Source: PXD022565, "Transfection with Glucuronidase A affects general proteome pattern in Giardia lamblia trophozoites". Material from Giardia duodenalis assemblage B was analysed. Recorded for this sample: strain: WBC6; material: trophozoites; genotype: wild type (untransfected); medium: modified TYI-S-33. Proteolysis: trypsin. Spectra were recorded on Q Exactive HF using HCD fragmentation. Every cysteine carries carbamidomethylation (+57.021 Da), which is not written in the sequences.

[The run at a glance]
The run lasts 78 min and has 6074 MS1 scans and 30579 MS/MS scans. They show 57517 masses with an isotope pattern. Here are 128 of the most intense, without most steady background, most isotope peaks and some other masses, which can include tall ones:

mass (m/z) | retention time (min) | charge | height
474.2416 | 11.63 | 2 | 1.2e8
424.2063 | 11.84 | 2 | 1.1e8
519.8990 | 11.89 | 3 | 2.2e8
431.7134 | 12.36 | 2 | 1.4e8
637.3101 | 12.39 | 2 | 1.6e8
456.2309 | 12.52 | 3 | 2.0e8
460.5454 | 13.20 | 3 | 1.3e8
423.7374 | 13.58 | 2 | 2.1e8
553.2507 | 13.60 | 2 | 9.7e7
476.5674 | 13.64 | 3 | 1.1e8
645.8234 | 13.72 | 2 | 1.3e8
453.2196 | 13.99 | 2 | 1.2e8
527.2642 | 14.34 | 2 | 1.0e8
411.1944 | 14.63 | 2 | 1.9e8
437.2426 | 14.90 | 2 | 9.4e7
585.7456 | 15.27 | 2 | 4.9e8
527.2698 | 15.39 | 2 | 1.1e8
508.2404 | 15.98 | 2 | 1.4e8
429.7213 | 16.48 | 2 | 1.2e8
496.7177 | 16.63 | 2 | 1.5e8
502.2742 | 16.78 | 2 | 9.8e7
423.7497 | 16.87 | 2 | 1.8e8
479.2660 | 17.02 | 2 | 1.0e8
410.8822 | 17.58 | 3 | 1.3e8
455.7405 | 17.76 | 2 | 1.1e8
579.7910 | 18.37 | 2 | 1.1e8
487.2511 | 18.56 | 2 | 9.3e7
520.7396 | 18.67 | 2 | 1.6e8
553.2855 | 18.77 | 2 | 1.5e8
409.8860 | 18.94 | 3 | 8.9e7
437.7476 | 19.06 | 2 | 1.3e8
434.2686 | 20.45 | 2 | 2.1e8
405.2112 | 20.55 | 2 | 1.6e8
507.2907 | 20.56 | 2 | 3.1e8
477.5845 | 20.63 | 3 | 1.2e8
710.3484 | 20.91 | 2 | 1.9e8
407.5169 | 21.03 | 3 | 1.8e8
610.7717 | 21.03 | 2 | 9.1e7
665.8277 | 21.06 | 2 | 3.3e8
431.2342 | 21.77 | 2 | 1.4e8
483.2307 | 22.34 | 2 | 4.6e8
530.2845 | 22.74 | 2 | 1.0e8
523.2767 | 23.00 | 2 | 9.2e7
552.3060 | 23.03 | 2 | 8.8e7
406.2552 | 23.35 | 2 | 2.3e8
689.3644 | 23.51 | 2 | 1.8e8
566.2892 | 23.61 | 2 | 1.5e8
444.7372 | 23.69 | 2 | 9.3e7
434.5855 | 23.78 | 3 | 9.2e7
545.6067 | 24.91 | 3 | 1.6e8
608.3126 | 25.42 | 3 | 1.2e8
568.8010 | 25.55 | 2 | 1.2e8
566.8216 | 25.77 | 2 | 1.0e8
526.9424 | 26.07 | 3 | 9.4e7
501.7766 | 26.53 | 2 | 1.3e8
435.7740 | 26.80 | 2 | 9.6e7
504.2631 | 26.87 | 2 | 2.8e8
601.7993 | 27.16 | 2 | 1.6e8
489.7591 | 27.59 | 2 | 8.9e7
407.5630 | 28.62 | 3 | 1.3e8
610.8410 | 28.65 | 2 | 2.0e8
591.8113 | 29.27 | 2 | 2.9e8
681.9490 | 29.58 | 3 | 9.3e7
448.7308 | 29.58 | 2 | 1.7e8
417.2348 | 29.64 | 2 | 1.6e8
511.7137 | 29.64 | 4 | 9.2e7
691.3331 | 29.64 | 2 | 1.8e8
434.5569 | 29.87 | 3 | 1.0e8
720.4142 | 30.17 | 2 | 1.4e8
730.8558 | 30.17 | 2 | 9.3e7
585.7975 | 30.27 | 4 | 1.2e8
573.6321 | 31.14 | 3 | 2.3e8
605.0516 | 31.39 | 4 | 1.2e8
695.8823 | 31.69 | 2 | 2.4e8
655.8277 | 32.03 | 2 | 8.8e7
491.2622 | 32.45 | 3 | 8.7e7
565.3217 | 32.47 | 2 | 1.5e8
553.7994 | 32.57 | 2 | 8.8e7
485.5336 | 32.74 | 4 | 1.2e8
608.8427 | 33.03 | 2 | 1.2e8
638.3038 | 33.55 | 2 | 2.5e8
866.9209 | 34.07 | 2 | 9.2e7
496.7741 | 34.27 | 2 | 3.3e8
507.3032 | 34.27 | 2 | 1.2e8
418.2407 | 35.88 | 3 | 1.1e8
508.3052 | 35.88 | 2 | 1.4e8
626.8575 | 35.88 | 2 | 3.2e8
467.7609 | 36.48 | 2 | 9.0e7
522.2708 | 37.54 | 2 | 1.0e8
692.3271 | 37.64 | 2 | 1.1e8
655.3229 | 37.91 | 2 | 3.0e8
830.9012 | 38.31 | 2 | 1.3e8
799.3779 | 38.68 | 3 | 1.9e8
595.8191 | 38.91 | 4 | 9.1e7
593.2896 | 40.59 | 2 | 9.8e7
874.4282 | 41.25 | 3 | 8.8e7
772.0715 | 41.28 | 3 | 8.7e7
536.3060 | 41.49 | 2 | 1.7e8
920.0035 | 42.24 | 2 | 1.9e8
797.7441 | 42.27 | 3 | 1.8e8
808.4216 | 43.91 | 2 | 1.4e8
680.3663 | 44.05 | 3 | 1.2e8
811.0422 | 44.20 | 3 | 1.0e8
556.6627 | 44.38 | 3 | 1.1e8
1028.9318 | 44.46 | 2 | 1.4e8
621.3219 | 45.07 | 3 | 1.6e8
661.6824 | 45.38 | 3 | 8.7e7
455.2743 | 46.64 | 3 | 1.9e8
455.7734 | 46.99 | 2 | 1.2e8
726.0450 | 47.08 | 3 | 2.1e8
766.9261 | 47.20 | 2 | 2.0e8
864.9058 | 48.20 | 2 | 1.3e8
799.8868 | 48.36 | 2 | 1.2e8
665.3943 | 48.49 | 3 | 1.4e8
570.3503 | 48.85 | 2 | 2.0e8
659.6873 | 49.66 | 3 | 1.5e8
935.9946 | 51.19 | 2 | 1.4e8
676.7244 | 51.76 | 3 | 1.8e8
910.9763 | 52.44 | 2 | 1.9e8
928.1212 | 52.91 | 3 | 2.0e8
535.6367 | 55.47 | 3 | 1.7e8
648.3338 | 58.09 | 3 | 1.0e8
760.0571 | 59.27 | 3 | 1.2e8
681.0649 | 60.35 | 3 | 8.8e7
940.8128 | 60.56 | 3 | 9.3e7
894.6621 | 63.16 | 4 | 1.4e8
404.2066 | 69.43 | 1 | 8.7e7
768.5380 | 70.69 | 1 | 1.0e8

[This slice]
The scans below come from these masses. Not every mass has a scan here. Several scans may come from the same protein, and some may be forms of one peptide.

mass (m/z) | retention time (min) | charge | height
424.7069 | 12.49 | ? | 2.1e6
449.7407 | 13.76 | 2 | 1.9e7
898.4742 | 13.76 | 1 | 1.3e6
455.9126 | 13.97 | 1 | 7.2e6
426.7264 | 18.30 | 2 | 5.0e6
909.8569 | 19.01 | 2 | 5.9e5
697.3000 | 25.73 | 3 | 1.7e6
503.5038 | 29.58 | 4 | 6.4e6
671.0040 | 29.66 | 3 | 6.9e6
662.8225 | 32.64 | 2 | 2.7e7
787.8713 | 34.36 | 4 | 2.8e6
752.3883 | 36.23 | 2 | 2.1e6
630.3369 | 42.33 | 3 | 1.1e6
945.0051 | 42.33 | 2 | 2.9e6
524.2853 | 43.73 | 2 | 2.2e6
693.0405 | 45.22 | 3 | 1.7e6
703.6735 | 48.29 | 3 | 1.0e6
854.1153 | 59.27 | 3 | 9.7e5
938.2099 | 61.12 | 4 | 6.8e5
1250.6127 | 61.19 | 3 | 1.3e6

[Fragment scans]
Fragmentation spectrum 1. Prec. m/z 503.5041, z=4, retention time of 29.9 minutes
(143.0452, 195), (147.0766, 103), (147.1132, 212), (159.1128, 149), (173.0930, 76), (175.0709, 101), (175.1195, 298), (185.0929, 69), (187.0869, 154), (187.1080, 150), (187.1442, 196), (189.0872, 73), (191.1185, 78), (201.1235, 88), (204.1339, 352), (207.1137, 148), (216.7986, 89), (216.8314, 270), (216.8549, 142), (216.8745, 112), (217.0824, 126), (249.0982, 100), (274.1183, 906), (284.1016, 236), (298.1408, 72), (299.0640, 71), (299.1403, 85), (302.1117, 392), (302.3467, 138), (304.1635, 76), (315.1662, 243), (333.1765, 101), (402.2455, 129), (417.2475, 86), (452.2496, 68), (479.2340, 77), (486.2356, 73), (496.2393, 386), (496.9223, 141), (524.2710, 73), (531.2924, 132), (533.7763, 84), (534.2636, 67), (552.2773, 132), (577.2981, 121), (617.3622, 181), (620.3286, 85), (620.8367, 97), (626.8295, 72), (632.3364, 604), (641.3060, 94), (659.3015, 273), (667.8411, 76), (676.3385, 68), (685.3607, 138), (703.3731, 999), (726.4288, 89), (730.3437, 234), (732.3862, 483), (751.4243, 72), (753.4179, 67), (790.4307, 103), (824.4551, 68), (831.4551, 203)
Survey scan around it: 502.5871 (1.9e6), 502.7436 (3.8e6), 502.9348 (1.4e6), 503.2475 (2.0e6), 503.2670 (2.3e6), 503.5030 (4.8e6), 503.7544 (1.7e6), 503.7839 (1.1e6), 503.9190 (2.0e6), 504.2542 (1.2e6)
Suggested sequence: VSEFKDKYPSVAYYEGK selected as M+1 (confidence 85%); something unlisted (confidence 15%)
Fragment ions:
y1: 147.1132
a2: 159.1128
b2: 187.1080
y2: 204.1339
b3-H2O: 298.1408
y3-H2O: 315.1662
y3: 333.1765
y4: 496.2393
y5: 659.3015
b12-NH3^2+: 667.8411
b12^2+: 676.3385
y6: 730.3437

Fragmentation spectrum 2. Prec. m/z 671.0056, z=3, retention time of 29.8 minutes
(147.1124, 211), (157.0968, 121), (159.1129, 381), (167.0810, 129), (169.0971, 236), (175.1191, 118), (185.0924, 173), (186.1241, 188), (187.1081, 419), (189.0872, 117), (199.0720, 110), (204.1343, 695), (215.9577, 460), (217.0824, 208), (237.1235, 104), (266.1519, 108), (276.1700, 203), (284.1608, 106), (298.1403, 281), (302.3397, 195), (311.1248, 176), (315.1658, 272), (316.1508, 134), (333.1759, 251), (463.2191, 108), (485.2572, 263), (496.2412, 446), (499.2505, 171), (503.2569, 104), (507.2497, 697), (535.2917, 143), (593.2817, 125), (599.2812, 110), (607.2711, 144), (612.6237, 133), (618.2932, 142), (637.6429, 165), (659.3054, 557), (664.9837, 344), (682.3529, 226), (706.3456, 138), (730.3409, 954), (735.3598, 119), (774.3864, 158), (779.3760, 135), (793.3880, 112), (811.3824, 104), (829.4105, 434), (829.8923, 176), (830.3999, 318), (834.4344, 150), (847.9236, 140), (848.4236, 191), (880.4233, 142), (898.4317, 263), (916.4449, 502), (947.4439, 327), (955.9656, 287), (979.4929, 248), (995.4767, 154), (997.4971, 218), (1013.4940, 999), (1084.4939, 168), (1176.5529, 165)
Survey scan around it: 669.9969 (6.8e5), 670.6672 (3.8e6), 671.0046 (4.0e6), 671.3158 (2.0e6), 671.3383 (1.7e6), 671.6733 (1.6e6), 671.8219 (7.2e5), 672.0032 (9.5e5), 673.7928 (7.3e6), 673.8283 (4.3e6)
Suggested sequence: VSEFKDKYPSVAYYEGK selected as M+1 (confidence 85%); something unlisted (confidence 15%)
Fragment ions:
y1: 147.1124
internal PS-CO: 157.0968
a2: 159.1129
internal PS-H2O: 167.0810
b2-H2O: 169.0971
internal PS: 185.0924
y2-H2O: 186.1241
b2: 187.1081
internal SE-CO: 189.0872
internal SE-H2O: 199.0720
y2: 204.1343
internal SE: 217.0824
internal PSV-H2O: 266.1519
internal FK: 276.1700
internal PSV: 284.1608
b3-H2O: 298.1403
y3-H2O: 315.1658
b3: 316.1508
y3: 333.1759
b4: 463.2191
y4: 496.2412
b8^2+: 499.2505
y9^2+: 507.2497
internal KDKY: 535.2917
y16^3+: 637.6429
y5: 659.3054
precursor-NH3^3+: 664.9837
b6: 706.3456
y6: 730.3409
y13^2+: 774.3864
y7: 829.4105
b14-H2O^2+: 830.3999
b7: 834.4344
y14^2+: 847.9236
y14^2+ M+1: 848.4236
y8-H2O: 898.4317
y8: 916.4449
y16-NH3^2+: 947.4439
y16^2+: 955.9656
b8-H2O: 979.4929
y9-H2O: 995.4767
b8: 997.4971
y9: 1013.4940
y10: 1176.5529

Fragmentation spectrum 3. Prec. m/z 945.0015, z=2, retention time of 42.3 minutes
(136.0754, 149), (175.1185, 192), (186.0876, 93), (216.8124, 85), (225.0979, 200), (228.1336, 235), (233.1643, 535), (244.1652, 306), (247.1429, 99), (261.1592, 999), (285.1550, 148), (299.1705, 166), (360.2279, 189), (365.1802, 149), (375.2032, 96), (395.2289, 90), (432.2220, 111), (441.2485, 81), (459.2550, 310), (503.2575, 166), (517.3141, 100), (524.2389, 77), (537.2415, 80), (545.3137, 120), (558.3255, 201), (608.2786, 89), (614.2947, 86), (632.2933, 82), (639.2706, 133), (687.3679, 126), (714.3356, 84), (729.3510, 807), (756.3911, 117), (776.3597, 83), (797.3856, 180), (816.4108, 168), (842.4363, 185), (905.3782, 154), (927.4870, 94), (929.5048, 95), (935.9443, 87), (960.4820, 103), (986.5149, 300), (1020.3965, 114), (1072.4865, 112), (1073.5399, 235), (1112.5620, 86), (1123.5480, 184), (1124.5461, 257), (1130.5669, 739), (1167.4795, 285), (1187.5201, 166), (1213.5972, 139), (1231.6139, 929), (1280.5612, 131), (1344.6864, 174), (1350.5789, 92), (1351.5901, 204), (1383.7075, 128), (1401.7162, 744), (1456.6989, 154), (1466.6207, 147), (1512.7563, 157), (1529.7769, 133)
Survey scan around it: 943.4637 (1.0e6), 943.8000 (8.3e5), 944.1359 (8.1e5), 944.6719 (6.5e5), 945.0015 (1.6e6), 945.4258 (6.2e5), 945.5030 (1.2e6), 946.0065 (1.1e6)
Suggested sequence: IFVQGLTGSGLEEVGGTPK (confidence 99%)
Fragment ions:
internal QG: 186.0876
internal VQ: 228.1336
a2: 233.1643
y2: 244.1652
internal FV: 247.1429
b2: 261.1592
internal VQG: 285.1550
internal QGL: 299.1705
b3: 360.2279
internal FVQ: 375.2032
internal FVQG: 432.2220
y5-H2O: 441.2485
y5: 459.2550
a5: 517.3141
b5: 545.3137
y6: 558.3255
y7: 687.3679
y16-H2O^2+: 756.3911
y8: 816.4108
y10: 986.5149
y11: 1073.5399
y12-H2O: 1112.5620
y12: 1130.5669
y13-H2O: 1213.5972
y13: 1231.6139
y14: 1344.6864
y15-H2O: 1383.7075
y15: 1401.7162
y16-NH3: 1512.7563
y16: 1529.7769

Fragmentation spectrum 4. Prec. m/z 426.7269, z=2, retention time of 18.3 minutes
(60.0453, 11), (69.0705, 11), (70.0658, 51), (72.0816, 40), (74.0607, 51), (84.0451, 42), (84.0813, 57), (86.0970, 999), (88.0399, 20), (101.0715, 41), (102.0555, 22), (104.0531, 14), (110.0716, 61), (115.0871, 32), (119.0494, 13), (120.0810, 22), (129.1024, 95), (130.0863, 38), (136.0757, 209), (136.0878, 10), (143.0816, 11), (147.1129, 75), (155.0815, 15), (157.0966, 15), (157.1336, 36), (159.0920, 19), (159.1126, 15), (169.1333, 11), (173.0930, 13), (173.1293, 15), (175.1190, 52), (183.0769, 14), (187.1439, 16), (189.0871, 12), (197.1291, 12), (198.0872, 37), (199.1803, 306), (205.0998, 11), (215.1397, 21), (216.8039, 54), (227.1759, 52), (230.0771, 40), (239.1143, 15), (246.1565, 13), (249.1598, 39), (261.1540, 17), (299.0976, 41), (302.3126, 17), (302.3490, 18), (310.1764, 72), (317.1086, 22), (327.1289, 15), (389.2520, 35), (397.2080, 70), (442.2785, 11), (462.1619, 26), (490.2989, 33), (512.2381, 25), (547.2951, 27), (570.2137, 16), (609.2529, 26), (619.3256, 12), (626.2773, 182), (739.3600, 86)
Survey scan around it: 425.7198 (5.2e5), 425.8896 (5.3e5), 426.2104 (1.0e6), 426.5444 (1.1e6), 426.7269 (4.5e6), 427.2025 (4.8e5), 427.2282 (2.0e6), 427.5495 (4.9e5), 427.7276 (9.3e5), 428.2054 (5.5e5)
Suggested sequence: LLNDSYK (confidence 99%)
Fragment ions:
S immonium: 60.0453
K-NH3 immonium: 84.0813
L/I immonium: 86.0970
D immonium: 88.0399
y1-H2O: 129.1024
y1-NH3: 130.0863
Y immonium: 136.0757
y1: 147.1129
a2: 199.1803
b2: 227.1759
internal ND: 230.0771
internal NDS-H2O: 299.0976
y2: 310.1764
internal NDS: 317.1086
y3: 397.2080
y4: 512.2381
y5-NH3: 609.2529
y5: 626.2773
y6: 739.3600

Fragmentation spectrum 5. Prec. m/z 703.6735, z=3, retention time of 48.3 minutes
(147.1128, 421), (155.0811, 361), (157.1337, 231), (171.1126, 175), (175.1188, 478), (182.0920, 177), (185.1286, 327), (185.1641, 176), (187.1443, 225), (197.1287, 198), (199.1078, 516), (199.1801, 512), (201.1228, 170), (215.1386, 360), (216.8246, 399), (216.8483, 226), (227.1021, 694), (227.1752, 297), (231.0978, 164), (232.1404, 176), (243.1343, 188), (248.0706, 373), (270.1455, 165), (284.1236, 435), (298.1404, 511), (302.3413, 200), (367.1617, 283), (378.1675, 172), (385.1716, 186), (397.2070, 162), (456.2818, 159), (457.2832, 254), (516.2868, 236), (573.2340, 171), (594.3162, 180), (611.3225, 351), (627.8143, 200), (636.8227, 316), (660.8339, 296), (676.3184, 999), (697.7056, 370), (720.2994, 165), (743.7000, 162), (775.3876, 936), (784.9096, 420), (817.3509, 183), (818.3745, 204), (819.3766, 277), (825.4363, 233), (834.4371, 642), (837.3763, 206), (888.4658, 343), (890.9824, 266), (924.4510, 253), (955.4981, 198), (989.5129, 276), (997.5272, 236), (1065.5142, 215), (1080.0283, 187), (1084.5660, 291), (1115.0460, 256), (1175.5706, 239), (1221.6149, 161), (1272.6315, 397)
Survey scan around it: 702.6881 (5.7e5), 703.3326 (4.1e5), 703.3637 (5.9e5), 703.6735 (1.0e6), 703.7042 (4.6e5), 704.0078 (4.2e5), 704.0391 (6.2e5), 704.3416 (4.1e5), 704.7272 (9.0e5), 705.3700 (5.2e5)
Suggested sequence: SCLTEFVPGETLVCNGLGR (confidence 99%)
Fragment ions:
y1: 175.1188
y2: 232.1404
b2: 248.0706
internal PGE: 284.1236
internal TEF: 378.1675
internal PGET: 385.1716
y5: 516.2868
b5-H2O: 573.2340
y12-H2O^2+: 627.8143
y12^2+: 636.8227
y6: 676.3184
b6-H2O: 720.2994
y7: 775.3876
b7-H2O: 819.3766
b7: 837.3763
y8: 888.4658
y9: 989.5129
y11: 1175.5706
y12: 1272.6315

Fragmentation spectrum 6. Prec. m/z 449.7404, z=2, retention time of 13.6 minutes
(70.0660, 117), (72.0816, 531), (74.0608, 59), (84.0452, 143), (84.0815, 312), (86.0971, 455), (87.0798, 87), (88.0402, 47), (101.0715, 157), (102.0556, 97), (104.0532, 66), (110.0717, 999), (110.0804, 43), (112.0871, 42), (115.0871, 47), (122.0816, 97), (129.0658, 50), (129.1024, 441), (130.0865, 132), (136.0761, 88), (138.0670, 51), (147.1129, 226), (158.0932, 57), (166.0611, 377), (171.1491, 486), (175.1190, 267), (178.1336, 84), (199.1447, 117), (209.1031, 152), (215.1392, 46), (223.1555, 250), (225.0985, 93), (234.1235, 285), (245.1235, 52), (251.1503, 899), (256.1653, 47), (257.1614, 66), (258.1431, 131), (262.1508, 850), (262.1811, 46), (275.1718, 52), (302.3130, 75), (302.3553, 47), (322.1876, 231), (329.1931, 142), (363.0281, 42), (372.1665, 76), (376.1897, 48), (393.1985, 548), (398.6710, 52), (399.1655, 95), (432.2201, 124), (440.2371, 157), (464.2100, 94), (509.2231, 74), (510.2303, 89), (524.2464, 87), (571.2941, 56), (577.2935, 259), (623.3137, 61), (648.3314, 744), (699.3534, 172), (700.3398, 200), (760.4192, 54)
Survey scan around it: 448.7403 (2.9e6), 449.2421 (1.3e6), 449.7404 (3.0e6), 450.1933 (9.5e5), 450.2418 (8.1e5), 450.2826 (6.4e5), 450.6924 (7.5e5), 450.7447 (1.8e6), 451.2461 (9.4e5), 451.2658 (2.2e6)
Suggested sequence: LHALSDSR (confidence 99%)
Fragment ions:
L/I immonium: 86.0971
D immonium: 88.0402
H immonium: 110.0717
R-NH3 immonium: 112.0871
y1-NH3: 158.0932
y1: 175.1190
internal HA: 209.1031
a2: 223.1555
y2-NH3: 245.1235
b2: 251.1503
y2: 262.1508
b3: 322.1876
y7^2+: 393.1985
y4: 464.2100
y5: 577.2935
y6: 648.3314

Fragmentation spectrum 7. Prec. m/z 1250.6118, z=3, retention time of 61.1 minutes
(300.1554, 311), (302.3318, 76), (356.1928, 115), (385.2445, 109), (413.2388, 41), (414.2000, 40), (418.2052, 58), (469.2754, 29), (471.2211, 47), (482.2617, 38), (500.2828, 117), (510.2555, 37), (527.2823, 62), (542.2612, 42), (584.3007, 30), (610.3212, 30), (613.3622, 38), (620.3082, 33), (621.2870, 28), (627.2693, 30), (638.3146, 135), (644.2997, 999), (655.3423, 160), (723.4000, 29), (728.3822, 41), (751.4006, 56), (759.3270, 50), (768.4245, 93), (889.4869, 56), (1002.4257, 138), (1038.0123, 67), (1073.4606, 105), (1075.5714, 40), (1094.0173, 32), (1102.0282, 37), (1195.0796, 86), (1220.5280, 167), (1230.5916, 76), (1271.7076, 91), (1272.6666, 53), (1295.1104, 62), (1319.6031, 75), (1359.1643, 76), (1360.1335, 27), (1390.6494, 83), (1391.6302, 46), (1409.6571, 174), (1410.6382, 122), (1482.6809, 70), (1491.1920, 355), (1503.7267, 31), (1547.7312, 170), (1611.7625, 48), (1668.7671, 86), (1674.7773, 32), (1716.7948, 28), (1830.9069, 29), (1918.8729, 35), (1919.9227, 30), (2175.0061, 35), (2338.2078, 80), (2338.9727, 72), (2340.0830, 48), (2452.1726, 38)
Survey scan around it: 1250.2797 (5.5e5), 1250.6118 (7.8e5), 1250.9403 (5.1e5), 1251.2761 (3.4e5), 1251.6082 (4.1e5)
Suggested sequence: LADINQIYTQEAWQRPFGNIAVFAGWDPEQDR selected as M+1 (confidence 99%)
Fragment ions:
b3: 300.1554
internal INQ: 356.1928
a4: 385.2445
b4: 413.2388
internal ADIN: 414.2000
y3: 418.2052
internal INQI: 469.2754
internal DINQ: 471.2211
b5-NH3: 510.2555
b5: 527.2823
y5-NH3: 627.2693
b6-NH3: 638.3146
y5: 644.2997
b6: 655.3423
b7-NH3: 751.4006
y6: 759.3270
b7: 768.4245
y8: 1002.4257
b17^2+: 1038.0123
y9: 1073.4606
y19^2+: 1102.0282
y20^2+: 1195.0796
y10: 1220.5280
y21^2+: 1230.5916
y22^2+: 1295.1104
y11: 1319.6031
y23^2+: 1359.1643
y12: 1390.6494
y24^2+: 1409.6571
y25-NH3^2+: 1482.6809
y25^2+: 1491.1920
y13: 1503.7267
y26^2+: 1547.7312
y27^2+: 1611.7625
y28^2+: 1668.7671
y15: 1674.7773
y29-NH3^2+: 1716.7948
b15: 1830.9069
y17: 1918.8729

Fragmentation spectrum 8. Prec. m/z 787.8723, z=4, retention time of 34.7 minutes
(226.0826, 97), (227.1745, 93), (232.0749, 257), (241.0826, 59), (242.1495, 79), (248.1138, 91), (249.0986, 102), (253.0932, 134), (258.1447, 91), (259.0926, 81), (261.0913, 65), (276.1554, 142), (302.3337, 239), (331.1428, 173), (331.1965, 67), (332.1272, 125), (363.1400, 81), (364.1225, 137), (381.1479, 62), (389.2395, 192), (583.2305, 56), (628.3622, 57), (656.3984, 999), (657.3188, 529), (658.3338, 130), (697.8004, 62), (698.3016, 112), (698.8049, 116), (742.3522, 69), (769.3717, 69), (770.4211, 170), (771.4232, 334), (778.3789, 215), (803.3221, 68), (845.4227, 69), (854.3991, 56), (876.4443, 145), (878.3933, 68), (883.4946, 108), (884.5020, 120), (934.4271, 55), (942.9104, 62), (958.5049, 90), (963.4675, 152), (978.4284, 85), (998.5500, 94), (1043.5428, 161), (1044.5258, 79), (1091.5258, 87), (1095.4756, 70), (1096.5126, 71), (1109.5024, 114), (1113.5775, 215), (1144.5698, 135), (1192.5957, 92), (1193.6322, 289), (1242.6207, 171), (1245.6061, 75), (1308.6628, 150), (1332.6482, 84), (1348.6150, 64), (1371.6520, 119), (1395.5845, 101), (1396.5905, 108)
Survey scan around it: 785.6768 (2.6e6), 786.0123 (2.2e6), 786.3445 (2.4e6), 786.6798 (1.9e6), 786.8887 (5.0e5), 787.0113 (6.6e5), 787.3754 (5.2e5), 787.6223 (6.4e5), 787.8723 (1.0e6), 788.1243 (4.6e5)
Suggested sequence: CAVASDKLLYAAGGNLHCHPSAESSFAEGK selected as M+1 (confidence 90%)
Fragment ions:
b2: 232.0749
b3: 331.1428
b8: 845.4227
y8: 854.3991
y18^2+: 942.9104
b9: 958.5049
y19^2+: 978.4284
y21^2+: 1095.4756
y11: 1109.5024
b11: 1192.5957
b12-H2O: 1245.6061

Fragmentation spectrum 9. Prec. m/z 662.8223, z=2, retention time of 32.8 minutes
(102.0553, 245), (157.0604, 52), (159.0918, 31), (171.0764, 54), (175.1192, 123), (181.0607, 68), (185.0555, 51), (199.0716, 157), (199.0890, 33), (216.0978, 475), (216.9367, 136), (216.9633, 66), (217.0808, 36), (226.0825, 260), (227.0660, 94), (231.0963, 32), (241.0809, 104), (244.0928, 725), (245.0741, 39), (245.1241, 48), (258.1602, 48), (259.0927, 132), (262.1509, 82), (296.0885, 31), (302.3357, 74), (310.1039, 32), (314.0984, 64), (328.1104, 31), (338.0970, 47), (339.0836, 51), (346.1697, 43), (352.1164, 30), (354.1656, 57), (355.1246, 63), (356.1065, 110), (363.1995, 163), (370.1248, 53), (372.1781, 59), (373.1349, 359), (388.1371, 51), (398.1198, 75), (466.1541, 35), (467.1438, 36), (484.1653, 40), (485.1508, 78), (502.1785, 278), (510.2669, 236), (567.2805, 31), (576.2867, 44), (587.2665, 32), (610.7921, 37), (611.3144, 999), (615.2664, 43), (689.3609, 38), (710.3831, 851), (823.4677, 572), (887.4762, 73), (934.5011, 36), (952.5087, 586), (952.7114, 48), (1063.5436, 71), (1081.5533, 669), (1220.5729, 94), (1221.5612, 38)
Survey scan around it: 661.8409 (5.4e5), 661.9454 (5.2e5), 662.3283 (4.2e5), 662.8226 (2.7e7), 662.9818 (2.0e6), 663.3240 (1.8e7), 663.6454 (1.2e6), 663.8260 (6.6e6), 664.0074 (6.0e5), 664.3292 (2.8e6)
Suggested sequence: NEEELVTFTSR (confidence 99%)
Fragment ions:
E immonium: 102.0553
y1: 175.1192
a2: 216.0978
b2-H2O: 226.0825
b2-NH3: 227.0660
internal EE-CO: 231.0963
internal EE-H2O: 241.0809
b2: 244.0928
y2-NH3: 245.1241
internal EE: 259.0927
y2: 262.1509
y3-NH3: 346.1697
internal EEL-H2O: 354.1656
b3-H2O: 355.1246
b3-NH3: 356.1065
y3: 363.1995
internal EEE-H2O: 370.1248
internal EEL: 372.1781
b3: 373.1349
internal EEE: 388.1371
b4-H2O: 484.1653
b4-NH3: 485.1508
b4: 502.1785
y4: 510.2669
a5: 587.2665
y5: 611.3144
b5: 615.2664
y6: 710.3831
y7: 823.4677
y8-H2O: 934.5011
y8: 952.5087
y9-H2O: 1063.5436
y9: 1081.5533

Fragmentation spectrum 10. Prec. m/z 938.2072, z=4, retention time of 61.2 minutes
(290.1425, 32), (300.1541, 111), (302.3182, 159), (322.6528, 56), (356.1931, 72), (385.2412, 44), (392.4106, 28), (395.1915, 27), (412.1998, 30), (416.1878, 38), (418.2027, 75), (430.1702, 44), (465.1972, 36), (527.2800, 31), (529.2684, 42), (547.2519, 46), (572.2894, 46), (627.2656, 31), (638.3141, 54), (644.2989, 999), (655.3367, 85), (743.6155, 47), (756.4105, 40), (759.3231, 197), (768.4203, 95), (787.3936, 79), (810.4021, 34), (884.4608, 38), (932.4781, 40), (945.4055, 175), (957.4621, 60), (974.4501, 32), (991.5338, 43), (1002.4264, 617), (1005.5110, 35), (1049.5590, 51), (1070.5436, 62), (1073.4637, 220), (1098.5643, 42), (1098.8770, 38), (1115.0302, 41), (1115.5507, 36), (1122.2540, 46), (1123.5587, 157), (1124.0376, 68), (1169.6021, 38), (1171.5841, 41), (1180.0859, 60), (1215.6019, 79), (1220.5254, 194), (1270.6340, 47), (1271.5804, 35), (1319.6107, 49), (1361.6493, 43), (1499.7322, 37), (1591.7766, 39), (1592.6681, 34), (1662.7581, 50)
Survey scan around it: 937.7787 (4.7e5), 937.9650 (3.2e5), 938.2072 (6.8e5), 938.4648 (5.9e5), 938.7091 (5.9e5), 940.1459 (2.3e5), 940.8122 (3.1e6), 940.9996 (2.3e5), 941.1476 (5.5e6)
Suggested sequence: LADINQIYTQEAWQRPFGNIAVFAGWDPEQDR selected as M+1 (confidence 90%)
Fragment ions:
y2: 290.1425
b3: 300.1541
y5^2+: 322.6528
internal INQ: 356.1931
internal PFGN: 416.1878
y3: 418.2027
internal AGWD: 430.1702
b5: 527.2800
y4: 547.2519
y5-NH3: 627.2656
b6-NH3: 638.3141
y5: 644.2989
b6: 655.3367
y6: 759.3231
b7: 768.4203
y7: 945.4055
y8: 1002.4264
y9: 1073.4637
b19-NH3^2+: 1115.0302
b19^2+: 1123.5587
b20-NH3^2+: 1171.5841
b20^2+: 1180.0859
b21^2+: 1215.6019
y10: 1220.5254
y11: 1319.6107

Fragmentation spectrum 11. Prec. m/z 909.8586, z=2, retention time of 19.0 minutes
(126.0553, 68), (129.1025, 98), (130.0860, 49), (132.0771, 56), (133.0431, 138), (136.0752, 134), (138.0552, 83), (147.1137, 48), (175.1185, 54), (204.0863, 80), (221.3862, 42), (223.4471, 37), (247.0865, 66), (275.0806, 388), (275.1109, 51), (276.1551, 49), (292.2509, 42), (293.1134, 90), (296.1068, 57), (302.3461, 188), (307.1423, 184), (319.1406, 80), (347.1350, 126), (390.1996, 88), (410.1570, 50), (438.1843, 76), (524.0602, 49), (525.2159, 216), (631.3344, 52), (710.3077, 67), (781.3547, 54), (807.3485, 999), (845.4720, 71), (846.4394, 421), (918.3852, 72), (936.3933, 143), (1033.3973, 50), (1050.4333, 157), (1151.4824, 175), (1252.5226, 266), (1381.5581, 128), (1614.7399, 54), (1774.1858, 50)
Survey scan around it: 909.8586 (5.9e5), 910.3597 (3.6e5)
Suggested sequence: GGCYETTNEPGQSMCK (confidence 99%)
Fragment ions:
y1-H2O: 129.1025
y1-NH3: 130.0860
C(cam) immonium: 133.0431
Y immonium: 136.0752
y1: 147.1137
a3: 247.0865
b3: 275.0806
internal YE: 293.1134
y2: 307.1423
y3: 438.1843
y4: 525.2159
y7: 807.3485
y8-H2O: 918.3852
y8: 936.3933
y9-NH3: 1033.3973
y9: 1050.4333
y10: 1151.4824
y11: 1252.5226

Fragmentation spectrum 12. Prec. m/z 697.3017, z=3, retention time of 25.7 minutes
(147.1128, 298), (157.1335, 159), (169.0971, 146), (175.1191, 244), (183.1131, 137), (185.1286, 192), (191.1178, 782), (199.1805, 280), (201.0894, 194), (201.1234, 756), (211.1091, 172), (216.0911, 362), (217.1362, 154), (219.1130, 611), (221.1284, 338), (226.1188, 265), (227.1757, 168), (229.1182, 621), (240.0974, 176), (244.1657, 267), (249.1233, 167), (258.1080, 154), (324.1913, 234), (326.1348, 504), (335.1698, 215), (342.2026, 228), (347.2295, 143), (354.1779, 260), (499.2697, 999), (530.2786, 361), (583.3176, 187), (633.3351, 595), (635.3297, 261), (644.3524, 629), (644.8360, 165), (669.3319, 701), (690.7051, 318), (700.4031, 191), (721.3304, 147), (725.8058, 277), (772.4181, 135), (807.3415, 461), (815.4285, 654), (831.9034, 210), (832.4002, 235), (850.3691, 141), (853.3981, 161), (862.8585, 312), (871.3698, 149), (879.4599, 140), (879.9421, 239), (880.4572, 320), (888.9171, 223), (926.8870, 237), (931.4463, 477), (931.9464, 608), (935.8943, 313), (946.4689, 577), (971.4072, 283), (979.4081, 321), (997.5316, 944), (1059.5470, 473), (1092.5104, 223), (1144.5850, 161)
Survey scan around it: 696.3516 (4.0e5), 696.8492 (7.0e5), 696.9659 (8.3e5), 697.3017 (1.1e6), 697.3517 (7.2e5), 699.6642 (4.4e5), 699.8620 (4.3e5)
Suggested sequence: FAEQYNDEIEECREEK selected as M+1 (confidence 99%)
Fragment ions:
y1: 147.1128
a2: 191.1178
b2: 219.1130
y5: 721.3304
y11^2+: 725.8058
y12^2+: 807.3415
y6: 850.3691
y13-NH3^2+: 862.8585
y13^2+: 871.3698
y14-H2O^2+: 926.8870
y14^2+: 935.8943
y15^2+: 971.4072
y7: 979.4081
y8: 1092.5104

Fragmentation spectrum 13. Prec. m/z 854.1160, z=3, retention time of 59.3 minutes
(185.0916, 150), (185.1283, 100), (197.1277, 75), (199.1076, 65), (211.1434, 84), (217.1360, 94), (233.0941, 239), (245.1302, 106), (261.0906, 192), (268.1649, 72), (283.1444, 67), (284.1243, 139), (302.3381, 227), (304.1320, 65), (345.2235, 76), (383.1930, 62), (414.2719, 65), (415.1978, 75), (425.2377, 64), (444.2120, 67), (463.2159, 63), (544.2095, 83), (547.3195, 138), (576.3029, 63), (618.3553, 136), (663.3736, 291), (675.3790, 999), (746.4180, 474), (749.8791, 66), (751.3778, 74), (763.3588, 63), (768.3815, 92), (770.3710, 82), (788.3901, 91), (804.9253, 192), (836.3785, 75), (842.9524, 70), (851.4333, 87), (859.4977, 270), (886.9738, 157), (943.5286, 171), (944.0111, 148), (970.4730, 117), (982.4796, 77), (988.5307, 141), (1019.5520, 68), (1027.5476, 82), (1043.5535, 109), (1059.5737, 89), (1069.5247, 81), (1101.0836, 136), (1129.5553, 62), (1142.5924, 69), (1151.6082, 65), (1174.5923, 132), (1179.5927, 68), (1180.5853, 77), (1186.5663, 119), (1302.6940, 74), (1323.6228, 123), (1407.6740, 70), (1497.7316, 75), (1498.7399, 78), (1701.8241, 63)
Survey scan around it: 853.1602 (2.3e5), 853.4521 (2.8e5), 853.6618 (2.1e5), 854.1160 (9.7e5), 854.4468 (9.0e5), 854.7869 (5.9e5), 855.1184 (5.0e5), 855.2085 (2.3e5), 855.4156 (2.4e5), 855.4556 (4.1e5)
Suggested sequence: EMVDSLLAQLASKDAELAGATTGLR (confidence 99%)
Fragment ions:
internal LA: 185.1283
a2: 233.0941
b2: 261.0906
y3: 345.2235
b5-H2O: 544.2095
y5: 547.3195
y6: 618.3553
y7: 675.3790
y8: 746.4180
b14^2+: 751.3778
b7-H2O: 770.3710
b7: 788.3901
y17-NH3^2+: 842.9524
b16^2+: 851.4333
y9: 859.4977
y18^2+: 886.9738
y19^2+: 943.5286
b9-NH3: 970.4730
y10: 988.5307
y11: 1059.5737
y22^2+: 1101.0836
y12: 1174.5923
y13: 1302.6940
b16: 1701.8241

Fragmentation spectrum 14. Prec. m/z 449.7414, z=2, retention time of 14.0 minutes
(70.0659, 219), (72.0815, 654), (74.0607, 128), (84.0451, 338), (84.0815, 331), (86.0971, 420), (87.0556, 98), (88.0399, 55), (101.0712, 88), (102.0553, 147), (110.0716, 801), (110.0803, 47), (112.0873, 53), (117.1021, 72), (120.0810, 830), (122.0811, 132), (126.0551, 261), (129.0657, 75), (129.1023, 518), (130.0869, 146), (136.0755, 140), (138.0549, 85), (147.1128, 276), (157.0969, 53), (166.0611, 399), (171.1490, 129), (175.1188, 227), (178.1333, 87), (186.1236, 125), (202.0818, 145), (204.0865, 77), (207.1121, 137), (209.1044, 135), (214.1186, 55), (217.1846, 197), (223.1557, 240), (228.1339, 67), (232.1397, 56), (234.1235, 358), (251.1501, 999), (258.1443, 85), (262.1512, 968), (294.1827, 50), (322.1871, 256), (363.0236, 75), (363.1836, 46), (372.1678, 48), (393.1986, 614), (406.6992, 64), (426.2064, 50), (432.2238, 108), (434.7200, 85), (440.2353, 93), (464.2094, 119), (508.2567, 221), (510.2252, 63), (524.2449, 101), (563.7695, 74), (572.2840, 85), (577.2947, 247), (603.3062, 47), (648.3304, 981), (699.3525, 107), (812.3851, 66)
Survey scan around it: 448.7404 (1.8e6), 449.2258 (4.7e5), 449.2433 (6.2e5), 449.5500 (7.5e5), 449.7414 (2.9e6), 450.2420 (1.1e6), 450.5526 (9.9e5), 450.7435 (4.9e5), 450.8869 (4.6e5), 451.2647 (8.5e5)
Same precursor as scan 6 and at about the same time. Recurring here: that scan's b2, b3, y1, y2, y4, y5, y6 and y7^2+.
Suggested sequence: LHALSDSR (confidence 99%)
Fragment ions:
L/I immonium: 86.0971
D immonium: 88.0399
H immonium: 110.0716
R-NH3 immonium: 112.0873
y1: 175.1188
internal HA: 209.1044
a2: 223.1557
b2: 251.1501
y2: 262.1512
b3: 322.1871
y7^2+: 393.1986
y4: 464.2094
y5: 577.2947
y6: 648.3304

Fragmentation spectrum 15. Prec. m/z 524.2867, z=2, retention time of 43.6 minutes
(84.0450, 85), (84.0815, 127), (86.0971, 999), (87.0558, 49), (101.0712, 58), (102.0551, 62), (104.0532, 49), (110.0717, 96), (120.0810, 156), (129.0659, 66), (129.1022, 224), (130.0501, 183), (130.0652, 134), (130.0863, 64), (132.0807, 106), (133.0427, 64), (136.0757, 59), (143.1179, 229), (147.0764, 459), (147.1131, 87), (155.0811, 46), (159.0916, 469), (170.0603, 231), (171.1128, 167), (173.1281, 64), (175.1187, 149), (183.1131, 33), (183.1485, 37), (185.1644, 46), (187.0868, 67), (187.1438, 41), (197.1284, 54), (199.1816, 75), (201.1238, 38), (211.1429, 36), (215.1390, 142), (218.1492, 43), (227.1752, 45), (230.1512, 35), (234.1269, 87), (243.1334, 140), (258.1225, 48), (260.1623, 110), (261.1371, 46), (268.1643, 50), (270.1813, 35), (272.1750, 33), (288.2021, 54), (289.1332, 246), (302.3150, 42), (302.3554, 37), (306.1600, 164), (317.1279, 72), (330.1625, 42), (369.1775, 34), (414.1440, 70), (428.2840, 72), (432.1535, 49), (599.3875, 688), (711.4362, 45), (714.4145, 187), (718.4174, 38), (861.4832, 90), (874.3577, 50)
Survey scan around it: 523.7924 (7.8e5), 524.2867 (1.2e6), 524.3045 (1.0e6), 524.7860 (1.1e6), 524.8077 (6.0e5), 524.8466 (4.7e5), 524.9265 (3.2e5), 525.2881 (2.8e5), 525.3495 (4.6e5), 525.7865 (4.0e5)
Suggested sequence: WFDPTILR (confidence 99%)
Fragment ions:
L/I immonium: 86.0971
F immonium: 120.0810
W immonium: 159.0916
y1: 175.1187
y2: 288.2021
a2: 306.1600
y5: 599.3875
y6: 714.4145
y7: 861.4832

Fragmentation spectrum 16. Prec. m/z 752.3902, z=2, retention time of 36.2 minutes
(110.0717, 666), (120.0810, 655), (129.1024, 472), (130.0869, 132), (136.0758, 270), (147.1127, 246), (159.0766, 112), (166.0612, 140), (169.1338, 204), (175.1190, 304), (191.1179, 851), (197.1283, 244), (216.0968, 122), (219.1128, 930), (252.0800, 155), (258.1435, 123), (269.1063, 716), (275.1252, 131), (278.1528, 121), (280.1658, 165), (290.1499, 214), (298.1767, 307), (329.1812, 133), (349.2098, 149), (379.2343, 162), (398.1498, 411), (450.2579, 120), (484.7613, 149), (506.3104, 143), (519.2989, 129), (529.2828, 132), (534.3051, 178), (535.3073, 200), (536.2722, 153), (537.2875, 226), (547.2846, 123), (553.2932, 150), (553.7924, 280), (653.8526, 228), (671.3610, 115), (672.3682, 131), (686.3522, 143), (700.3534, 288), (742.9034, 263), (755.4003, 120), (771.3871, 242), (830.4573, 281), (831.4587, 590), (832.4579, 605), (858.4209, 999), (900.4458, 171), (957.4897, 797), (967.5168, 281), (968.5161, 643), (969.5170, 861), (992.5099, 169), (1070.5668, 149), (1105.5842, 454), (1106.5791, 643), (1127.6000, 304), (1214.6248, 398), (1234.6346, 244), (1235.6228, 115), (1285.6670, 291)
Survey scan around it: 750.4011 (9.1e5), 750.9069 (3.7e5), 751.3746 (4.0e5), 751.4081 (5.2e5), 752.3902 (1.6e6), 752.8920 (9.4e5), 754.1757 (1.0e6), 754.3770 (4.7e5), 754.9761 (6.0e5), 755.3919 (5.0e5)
Suggested sequence: AFASGLVSAYSTTTK (confidence 99%)
Fragment ions:
F immonium: 120.0810
y1-H2O: 129.1024
y1-NH3: 130.0869
Y immonium: 136.0758
y1: 147.1127
a2: 191.1179
internal ASG: 216.0968
b2: 219.1128
internal SGL: 258.1435
b3: 290.1499
internal ASGL: 329.1812
y3: 349.2098
y4: 450.2579
b6-H2O: 529.2828
y5: 537.2875
b6: 547.2846
y6: 700.3534
y7: 771.3871
y8: 858.4209
y9: 957.4897
y10: 1070.5668
y11: 1127.6000
y12: 1214.6248
y13: 1285.6670

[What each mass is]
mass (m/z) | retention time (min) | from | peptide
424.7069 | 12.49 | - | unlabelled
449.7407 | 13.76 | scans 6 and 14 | LHALSDSR
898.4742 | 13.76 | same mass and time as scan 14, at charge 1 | LHALSDSR
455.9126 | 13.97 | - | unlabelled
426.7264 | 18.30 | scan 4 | LLNDSYK
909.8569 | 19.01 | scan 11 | GGCYETTNEPGQSMCK
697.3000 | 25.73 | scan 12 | FAEQYNDEIEECREEK selected as M+1
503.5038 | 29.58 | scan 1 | VSEFKDKYPSVAYYEGK selected as M+1
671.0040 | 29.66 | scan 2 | VSEFKDKYPSVAYYEGK selected as M+1
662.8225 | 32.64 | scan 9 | NEEELVTFTSR
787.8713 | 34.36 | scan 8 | CAVASDKLLYAAGGNLHCHPSAESSFAEGK selected as M+1
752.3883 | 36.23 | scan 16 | AFASGLVSAYSTTTK
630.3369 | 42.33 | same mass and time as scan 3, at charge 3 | IFVQGLTGSGLEEVGGTPK
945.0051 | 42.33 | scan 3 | IFVQGLTGSGLEEVGGTPK
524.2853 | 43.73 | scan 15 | WFDPTILR
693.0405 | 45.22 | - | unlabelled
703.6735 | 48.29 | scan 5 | SCLTEFVPGETLVCNGLGR
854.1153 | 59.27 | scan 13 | EMVDSLLAQLASKDAELAGATTGLR
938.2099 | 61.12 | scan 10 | LADINQIYTQEAWQRPFGNIAVFAGWDPEQDR selected as M+1
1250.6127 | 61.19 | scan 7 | LADINQIYTQEAWQRPFGNIAVFAGWDPEQDR selected as M+1